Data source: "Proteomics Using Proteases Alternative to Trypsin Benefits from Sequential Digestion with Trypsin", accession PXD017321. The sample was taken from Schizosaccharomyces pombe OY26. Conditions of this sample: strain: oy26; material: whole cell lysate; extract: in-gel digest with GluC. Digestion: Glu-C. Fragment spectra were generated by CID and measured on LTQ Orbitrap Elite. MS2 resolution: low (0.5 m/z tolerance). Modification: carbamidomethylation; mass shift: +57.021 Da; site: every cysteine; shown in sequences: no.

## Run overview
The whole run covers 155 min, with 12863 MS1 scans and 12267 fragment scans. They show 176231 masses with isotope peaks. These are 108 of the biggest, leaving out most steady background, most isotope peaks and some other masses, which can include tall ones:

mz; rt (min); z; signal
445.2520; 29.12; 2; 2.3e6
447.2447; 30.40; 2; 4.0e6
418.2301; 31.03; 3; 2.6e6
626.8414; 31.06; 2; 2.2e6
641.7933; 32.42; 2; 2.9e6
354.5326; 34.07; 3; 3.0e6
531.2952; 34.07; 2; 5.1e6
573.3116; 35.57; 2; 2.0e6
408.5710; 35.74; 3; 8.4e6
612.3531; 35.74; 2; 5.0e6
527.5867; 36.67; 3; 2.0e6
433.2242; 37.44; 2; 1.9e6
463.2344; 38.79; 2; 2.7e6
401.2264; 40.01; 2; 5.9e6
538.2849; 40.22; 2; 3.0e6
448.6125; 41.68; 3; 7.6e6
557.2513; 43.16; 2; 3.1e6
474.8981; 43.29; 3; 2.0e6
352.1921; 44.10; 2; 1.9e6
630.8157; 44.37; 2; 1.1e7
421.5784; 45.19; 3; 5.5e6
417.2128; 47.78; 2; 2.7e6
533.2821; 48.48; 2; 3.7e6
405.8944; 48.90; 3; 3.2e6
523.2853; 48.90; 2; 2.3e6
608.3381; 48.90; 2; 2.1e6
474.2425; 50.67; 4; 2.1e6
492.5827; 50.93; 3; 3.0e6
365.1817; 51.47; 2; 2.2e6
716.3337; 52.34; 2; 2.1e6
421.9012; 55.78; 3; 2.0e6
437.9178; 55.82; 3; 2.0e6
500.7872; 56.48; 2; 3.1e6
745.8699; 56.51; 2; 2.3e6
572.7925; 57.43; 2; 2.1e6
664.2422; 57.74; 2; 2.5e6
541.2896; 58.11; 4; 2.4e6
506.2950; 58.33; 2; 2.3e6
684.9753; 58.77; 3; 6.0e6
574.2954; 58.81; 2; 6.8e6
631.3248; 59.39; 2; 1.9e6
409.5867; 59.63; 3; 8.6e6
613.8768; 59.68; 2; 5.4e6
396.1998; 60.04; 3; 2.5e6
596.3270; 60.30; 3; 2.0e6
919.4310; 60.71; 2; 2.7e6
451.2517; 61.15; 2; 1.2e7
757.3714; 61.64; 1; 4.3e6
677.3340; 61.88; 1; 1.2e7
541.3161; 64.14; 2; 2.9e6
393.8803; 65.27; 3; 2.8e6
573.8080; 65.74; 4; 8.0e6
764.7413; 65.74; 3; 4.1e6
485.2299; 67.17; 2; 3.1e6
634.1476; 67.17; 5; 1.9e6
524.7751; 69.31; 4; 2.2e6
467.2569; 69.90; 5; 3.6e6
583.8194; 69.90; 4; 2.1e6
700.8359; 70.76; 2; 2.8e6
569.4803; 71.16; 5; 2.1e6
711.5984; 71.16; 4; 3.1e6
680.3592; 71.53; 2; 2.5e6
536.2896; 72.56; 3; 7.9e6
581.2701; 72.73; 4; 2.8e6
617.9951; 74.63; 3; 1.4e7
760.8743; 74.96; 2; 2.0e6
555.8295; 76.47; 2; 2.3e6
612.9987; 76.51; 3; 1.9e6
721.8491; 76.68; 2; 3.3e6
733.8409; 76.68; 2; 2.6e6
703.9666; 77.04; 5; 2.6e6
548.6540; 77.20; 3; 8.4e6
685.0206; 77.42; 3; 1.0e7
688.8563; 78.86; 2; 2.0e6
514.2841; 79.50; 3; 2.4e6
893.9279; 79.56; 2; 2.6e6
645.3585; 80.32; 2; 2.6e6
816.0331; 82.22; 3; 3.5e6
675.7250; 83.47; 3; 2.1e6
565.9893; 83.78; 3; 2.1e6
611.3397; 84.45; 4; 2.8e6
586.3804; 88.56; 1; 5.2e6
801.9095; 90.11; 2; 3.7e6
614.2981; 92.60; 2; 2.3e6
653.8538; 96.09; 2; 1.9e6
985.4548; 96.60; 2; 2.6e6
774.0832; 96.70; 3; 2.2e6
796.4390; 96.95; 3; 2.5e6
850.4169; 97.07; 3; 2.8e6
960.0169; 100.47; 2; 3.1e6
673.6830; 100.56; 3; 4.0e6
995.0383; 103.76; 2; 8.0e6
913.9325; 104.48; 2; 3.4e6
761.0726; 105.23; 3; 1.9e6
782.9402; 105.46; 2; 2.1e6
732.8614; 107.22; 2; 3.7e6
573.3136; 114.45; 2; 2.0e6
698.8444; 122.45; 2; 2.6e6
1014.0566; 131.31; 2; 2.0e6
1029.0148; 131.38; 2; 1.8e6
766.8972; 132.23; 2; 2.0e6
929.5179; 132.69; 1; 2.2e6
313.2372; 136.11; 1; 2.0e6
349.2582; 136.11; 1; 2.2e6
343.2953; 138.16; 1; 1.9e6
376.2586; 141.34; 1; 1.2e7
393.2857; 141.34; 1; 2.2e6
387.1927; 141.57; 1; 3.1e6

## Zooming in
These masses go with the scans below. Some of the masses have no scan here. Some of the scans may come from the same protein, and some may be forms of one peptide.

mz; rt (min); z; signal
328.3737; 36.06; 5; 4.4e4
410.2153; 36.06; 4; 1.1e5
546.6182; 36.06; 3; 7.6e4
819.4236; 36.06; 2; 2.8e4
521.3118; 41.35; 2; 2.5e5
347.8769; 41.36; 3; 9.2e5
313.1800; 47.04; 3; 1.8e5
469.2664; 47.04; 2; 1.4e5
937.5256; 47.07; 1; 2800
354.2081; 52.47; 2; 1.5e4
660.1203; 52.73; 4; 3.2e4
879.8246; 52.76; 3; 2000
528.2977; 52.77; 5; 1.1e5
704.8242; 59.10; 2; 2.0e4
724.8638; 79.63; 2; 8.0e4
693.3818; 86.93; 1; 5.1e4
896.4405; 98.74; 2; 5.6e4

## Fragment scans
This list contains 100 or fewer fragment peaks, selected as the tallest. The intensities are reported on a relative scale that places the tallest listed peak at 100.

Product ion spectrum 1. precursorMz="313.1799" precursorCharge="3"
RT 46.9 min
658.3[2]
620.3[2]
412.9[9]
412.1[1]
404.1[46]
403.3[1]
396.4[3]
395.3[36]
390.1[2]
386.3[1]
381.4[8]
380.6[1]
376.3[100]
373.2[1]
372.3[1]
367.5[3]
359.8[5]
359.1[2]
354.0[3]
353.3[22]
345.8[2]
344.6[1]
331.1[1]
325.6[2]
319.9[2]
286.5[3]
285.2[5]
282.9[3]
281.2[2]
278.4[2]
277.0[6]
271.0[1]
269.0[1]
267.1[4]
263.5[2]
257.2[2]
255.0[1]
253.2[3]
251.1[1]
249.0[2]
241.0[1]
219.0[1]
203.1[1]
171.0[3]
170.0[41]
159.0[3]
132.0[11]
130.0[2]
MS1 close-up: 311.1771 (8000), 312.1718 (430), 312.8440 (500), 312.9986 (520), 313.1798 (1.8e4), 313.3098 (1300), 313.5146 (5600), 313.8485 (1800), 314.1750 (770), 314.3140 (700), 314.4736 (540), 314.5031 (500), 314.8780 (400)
Putative peptide: WTRKYAI 99%
Source protein: Ubiquitin-conjugating enzyme E2 4 (ubc4, P46595)
Fragment ions:
m/z 132.0: y1+
m/z 376.3: y6++
m/z 404.1: b6++

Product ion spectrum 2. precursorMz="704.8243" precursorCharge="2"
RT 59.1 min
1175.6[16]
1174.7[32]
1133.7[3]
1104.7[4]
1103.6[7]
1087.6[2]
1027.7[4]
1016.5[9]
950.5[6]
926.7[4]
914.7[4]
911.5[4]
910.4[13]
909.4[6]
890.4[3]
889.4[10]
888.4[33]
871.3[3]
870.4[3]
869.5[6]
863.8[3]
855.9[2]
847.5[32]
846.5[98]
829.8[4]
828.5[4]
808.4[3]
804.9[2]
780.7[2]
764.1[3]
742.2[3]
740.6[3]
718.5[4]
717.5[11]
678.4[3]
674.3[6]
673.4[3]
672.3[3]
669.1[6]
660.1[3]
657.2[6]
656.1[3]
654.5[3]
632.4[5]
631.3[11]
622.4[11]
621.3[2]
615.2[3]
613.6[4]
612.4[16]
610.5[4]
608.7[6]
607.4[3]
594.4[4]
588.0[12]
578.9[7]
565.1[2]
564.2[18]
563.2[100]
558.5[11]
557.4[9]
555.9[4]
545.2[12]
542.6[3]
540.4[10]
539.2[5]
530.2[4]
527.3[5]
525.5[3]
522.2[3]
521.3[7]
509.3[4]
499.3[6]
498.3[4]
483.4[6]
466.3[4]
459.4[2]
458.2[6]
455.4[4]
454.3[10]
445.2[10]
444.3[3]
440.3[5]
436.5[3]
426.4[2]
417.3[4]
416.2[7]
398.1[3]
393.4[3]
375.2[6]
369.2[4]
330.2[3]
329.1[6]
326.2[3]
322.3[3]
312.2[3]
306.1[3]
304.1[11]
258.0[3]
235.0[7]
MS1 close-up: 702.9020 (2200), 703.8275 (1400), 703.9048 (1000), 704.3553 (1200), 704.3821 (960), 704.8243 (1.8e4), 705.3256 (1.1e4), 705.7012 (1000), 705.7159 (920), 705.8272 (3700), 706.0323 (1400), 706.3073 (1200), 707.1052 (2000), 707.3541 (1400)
Putative peptide: SFSAKPVEPCASE 99%
Source protein: SH3 domain-containing protein C23A1.17 (SPAC23A1.17, O42854)
Fragment ions:
m/z 306.1: y3+
m/z 466.3: y4+
m/z 563.2: y5+
m/z 888.4: y8+
m/z 1016.5: y9+
m/z 1087.6: y10+
m/z 1174.7: y11+
m/z 322.3: b3+
m/z 521.3: b5+
m/z 717.5: b7+
m/z 846.5: b8+
m/z 1103.6: b10+
m/z 631.3: b12++
m/z 545.2: y5-H2O+
m/z 304.1: b3-H2O+
m/z 375.2: b4-H2O+
m/z 828.5: b8-H2O+
m/z 588.0: y11++ or b11++
m/z 522.2: b5+ 13C
m/z 564.2: y5+ 13C
m/z 718.5: b7+ 13C
m/z 847.5: b8+ 13C
m/z 889.4: y8+ 13C
m/z 1104.7: b10+ 13C
m/z 1175.6: y11+ 13C

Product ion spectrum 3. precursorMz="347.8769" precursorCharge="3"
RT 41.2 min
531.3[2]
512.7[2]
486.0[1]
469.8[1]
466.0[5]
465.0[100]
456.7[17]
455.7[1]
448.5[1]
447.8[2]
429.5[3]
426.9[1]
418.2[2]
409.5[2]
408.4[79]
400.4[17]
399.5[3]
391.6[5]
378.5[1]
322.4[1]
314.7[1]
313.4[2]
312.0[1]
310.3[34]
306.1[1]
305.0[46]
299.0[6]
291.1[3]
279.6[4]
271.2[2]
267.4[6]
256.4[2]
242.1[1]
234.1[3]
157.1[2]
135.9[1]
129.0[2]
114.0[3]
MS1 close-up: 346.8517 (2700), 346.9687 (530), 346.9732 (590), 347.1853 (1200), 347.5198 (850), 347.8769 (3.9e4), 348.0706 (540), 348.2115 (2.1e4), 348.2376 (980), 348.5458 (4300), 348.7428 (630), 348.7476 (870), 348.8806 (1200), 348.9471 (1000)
Putative peptide: [Acetyl]-ALKRINRE 99%
Source protein: Ubiquitin-conjugating enzyme E2 4 (ubc4, P46595)
Fragment ions:
m/z 418.2: y3+
m/z 408.4: y6++
m/z 465.0: y7++
m/z 310.3: y7+++
m/z 114.0: b1+
m/z 256.4: b4++
m/z 447.8: b7++
m/z 456.7: y7-NH3++

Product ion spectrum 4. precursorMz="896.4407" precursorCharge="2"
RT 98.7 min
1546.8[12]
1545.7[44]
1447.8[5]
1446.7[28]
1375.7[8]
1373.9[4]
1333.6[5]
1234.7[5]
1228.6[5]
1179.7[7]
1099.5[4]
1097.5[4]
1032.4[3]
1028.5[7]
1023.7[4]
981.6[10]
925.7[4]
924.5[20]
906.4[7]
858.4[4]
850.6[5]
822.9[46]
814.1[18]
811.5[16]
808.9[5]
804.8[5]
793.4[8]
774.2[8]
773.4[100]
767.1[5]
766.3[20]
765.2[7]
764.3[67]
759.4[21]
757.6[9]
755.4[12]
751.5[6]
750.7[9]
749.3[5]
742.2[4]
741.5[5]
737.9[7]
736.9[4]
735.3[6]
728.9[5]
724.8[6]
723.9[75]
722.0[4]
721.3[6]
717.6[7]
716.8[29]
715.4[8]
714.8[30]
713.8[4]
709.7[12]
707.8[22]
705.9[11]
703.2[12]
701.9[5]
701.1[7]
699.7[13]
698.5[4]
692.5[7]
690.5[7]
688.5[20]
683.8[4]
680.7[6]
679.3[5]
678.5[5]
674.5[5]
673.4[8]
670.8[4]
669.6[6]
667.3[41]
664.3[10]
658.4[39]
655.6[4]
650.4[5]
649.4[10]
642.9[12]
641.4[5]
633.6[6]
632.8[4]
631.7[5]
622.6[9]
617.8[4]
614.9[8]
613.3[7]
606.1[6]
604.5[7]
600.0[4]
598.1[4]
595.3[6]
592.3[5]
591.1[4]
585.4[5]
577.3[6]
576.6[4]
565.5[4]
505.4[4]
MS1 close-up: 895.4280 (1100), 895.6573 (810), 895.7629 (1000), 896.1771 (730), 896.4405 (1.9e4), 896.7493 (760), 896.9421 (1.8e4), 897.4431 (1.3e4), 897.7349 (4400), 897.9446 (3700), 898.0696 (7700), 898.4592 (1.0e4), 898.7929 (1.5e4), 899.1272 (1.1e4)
Putative peptide: LSFAGHPTIGSCFAVVE 99%
Source protein: Antisense-enhancing sequence 1 (aes1, Q8NIL3)
Fragment ions:
m/z 1179.7: y11+
m/z 613.3: b6+
m/z 924.5: b9+
m/z 1228.6: b12+
m/z 614.9: b12++
m/z 1375.7: b13+
m/z 688.5: b13++
m/z 1446.7: b14+
m/z 723.9: b14++
m/z 1545.7: b15+
m/z 773.4: b15++
m/z 822.9: b16++
m/z 595.3: b6-H2O+
m/z 692.5: b7-H2O+
m/z 585.4: a6+
m/z 793.4: y7-H2O+ or b8-H2O+
m/z 811.5: b8+ or y7+
m/z 981.6: y9+ or b10+
m/z 925.7: b9+ 13C
m/z 1447.8: b14+ 13C
m/z 1546.8: b15+ 13C

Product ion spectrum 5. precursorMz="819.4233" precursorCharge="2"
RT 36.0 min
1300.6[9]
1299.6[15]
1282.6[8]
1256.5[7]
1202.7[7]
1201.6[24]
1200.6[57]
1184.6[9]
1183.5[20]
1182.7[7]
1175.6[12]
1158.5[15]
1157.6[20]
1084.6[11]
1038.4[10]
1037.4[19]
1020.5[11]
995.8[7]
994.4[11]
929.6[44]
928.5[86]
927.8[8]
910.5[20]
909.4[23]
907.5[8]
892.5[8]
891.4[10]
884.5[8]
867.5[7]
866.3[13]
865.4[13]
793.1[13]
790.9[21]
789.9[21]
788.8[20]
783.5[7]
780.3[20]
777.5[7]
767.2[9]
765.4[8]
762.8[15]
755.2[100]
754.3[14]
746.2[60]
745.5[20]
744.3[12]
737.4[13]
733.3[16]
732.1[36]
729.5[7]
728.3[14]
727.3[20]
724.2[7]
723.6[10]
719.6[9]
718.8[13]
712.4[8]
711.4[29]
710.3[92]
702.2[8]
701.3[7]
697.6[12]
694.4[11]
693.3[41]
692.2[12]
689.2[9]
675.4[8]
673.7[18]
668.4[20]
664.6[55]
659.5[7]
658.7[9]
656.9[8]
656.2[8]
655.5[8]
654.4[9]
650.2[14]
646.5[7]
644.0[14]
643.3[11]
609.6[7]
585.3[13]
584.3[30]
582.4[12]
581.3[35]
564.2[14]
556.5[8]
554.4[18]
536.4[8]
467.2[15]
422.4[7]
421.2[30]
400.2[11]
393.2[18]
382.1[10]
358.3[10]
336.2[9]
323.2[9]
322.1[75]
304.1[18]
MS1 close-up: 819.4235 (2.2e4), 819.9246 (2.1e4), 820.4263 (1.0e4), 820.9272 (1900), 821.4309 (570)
Putative peptide: IAHVYKTDRSRYE 99%
Source protein: Ubiquitin-conjugating enzyme E2 4 (ubc4, P46595)
Fragment ions:
m/z 467.2: y3+
m/z 710.3: y5+
m/z 727.3: y11++
m/z 322.1: b3+
m/z 421.2: b4+
m/z 584.3: b5+
m/z 928.5: b8+
m/z 1084.6: b9+
m/z 664.6: b11++
m/z 746.2: b12++
m/z 693.3: y5-NH3+
m/z 909.4: y7-NH3+
m/z 1037.4: y8-NH3+
m/z 304.1: b3-H2O+
m/z 393.2: a4+
m/z 422.4: b4+ 13C
m/z 585.3: b5+ 13C
m/z 711.4: y5+ 13C
m/z 929.6: b8+ 13C
m/z 1038.4: y8-NH3+ 13C

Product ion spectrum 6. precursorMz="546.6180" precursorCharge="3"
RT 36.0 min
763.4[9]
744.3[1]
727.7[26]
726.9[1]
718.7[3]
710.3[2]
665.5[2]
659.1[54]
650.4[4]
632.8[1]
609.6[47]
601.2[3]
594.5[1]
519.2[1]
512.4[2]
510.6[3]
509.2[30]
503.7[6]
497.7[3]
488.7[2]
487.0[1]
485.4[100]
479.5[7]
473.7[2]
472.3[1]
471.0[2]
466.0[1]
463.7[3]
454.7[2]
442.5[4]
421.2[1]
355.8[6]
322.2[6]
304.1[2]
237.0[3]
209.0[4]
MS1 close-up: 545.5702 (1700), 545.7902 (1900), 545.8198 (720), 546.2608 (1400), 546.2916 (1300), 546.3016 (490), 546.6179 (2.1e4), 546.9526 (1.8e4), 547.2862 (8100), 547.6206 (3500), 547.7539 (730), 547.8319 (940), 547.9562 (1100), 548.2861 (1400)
Putative peptide: IAHVYKTDRSRYE 99%
Source protein: Ubiquitin-conjugating enzyme E2 4 (ubc4, P46595)
Fragment ions:
m/z 355.8: y5++
m/z 463.7: y7++
m/z 609.6: y9++
m/z 659.1: y10++
m/z 727.7: y11++
m/z 485.4: y11+++
m/z 763.4: y12++
m/z 509.2: y12+++
m/z 322.2: b3+

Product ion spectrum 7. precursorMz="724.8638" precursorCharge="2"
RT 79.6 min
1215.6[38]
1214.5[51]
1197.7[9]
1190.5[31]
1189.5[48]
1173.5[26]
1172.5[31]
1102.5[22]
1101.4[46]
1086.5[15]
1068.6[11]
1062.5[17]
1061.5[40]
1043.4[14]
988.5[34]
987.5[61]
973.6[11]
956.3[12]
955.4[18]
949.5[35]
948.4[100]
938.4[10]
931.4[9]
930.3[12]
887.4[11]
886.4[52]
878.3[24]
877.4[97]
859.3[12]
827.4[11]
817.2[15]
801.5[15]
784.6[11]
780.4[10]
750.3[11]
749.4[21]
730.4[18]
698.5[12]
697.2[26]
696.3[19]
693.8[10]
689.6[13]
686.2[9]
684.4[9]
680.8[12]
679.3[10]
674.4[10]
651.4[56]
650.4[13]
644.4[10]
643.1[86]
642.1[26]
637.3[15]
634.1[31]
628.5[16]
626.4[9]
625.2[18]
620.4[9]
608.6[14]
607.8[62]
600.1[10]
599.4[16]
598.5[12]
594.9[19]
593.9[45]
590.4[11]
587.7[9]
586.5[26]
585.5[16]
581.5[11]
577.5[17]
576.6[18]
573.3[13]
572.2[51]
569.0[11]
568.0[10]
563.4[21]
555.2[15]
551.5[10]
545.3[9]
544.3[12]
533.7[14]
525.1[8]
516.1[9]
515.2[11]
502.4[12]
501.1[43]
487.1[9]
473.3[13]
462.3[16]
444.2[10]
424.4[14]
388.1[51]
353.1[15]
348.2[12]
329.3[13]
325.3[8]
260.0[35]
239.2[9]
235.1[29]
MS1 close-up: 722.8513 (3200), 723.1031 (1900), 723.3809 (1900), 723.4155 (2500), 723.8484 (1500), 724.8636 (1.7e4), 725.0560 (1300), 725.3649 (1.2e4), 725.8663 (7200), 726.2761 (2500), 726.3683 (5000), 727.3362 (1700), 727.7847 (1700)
Putative peptide: MQQIAKWTNLSE 99%
Source protein: Antisense-enhancing sequence 1 (aes1, Q8NIL3)
Fragment ions:
m/z 235.1: y2+
m/z 348.2: y3+
m/z 749.4: y6+
m/z 877.4: y7+
m/z 948.4: y8+
m/z 1061.5: y9+
m/z 1189.5: y10+
m/z 260.0: b2+
m/z 388.1: b3+
m/z 501.1: b4+
m/z 572.2: b5+
m/z 886.4: b7+
m/z 987.5: b8+
m/z 1101.4: b9+
m/z 1214.5: b10+
m/z 607.8: b10++
m/z 651.4: b11++
m/z 859.3: y7-H2O+
m/z 1043.4: y9-H2O+
m/z 555.2: b5-NH3+
m/z 473.3: a4+
m/z 544.3: a5+
m/z 573.3: b5+ 13C
m/z 750.3: y6+ 13C
m/z 878.3: y7+ 13C
m/z 887.4: b7+ 13C
m/z 949.5: y8+ 13C
m/z 988.5: b8+ 13C
m/z 1062.5: y9+ 13C
m/z 1102.5: b9+ 13C
m/z 1190.5: y10+ 13C
m/z 1215.6: b10+ 13C

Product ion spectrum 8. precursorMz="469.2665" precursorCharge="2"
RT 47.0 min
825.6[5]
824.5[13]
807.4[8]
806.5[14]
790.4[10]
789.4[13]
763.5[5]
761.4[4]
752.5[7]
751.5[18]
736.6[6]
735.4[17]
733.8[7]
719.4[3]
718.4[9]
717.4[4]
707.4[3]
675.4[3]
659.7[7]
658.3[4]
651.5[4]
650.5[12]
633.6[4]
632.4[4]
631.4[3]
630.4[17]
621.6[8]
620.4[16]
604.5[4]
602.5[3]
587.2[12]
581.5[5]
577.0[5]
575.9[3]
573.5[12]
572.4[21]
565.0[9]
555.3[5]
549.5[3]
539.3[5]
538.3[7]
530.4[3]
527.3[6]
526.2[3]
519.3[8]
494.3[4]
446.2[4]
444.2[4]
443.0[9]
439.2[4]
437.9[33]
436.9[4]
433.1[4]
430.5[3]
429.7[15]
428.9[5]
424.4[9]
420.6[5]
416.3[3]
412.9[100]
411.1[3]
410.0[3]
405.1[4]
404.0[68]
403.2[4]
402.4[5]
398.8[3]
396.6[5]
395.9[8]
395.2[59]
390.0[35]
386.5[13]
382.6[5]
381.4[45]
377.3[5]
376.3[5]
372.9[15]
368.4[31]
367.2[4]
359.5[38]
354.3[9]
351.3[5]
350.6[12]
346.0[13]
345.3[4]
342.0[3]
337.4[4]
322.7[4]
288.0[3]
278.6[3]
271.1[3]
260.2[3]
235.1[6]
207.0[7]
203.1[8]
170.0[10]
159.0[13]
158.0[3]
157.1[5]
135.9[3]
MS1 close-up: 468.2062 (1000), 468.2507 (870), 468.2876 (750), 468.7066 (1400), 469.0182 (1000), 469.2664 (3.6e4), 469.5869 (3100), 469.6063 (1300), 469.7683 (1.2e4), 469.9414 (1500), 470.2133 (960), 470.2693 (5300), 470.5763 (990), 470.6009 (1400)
Putative peptide: WTRKYAI 99%
Source protein: Ubiquitin-conjugating enzyme E2 4 (ubc4, P46595)
Fragment ions:
m/z 203.1: y2+
m/z 494.3: y4+
m/z 650.5: y5+
m/z 751.5: y6+
m/z 572.4: b4+
m/z 735.4: b5+
m/z 368.4: b5++
m/z 806.5: b6+
m/z 404.0: b6++
m/z 717.4: b5-H2O+
m/z 718.4: b5-NH3+
m/z 789.4: b6-NH3+
m/z 260.2: a2+
m/z 416.3: a3+
m/z 651.5: y5+ 13C
m/z 719.4: b5-NH3+ 13C
m/z 736.6: b5+ 13C
m/z 752.5: y6+ 13C
m/z 807.4: b6+ 13C

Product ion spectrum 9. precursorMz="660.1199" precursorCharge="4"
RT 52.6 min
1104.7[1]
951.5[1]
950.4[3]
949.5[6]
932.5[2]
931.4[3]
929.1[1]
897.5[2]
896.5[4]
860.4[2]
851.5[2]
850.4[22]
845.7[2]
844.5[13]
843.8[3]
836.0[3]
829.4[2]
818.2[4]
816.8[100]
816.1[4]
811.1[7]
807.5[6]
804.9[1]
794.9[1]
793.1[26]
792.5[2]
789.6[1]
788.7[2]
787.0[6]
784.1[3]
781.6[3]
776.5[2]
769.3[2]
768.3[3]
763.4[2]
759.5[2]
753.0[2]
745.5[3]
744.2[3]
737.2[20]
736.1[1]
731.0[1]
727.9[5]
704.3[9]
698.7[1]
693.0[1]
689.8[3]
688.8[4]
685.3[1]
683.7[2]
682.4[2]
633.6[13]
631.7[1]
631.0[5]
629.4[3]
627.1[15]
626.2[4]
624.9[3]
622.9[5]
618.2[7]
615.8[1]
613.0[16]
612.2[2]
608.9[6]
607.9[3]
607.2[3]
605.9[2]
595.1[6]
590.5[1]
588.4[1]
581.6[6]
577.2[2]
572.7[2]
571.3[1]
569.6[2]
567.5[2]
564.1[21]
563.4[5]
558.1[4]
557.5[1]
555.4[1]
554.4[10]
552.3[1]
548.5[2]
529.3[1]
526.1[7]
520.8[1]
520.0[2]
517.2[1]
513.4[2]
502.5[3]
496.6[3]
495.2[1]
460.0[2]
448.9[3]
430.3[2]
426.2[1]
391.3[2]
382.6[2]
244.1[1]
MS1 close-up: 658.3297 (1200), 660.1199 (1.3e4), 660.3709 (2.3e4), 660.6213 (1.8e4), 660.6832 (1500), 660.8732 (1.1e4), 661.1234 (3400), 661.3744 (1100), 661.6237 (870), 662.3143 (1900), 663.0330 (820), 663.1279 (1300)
Putative peptide: RGVIQKVDQHSKQAIYTRVPAATA 99%
Source protein: Small ribosomal subunit protein eS25A (rps2502, P79009)
Fragment ions:
m/z 949.5: y9+
m/z 807.5: y15++
m/z 554.4: b5+
m/z 682.4: b6+
m/z 781.6: b7+
m/z 896.5: b8+
m/z 564.1: b15+++
m/z 737.2: b19+++
m/z 793.1: b21+++
m/z 816.8: b22+++
m/z 850.4: b23+++
m/z 555.4: b5+ 13C
m/z 897.5: b8+ 13C
m/z 950.4: y9+ 13C

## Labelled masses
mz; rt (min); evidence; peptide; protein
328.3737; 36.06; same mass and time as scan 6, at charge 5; IAHVYKTDRSRYE; ubc4
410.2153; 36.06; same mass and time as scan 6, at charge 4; IAHVYKTDRSRYE; ubc4
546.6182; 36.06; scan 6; IAHVYKTDRSRYE; ubc4
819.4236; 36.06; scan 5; IAHVYKTDRSRYE; ubc4
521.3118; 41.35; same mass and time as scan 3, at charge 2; [Acetyl]-ALKRINRE; ubc4
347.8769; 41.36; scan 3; [Acetyl]-ALKRINRE; ubc4
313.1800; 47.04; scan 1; WTRKYAI; ubc4
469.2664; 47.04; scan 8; WTRKYAI; ubc4
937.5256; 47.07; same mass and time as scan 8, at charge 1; WTRKYAI; ubc4
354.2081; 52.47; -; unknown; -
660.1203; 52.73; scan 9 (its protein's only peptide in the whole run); RGVIQKVDQHSKQAIYTRVPAATA; rps2502 (rests on one peptide)
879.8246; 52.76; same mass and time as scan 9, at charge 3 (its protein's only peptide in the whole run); RGVIQKVDQHSKQAIYTRVPAATA; rps2502 (rests on one peptide)
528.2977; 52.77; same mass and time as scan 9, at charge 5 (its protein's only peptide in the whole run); RGVIQKVDQHSKQAIYTRVPAATA; rps2502 (rests on one peptide)
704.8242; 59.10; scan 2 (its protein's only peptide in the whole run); SFSAKPVEPCASE; SPAC23A1.17 (rests on one peptide)
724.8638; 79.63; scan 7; MQQIAKWTNLSE; aes1
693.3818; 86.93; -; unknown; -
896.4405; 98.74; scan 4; LSFAGHPTIGSCFAVVE; aes1

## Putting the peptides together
- Scans 1, 3, 5, 6 and 8: 3 peptides of Ubiquitin-conjugating enzyme E2 4 (ubc4, P46595). These scans cover residues 2-9, 123-135 and 141-147 of its 147 residues.
- Scans 4 and 7: 2 peptides of Antisense-enhancing sequence 1 (aes1, Q8NIL3). These scans cover residues 36-47 and 72-88 of its 296 residues.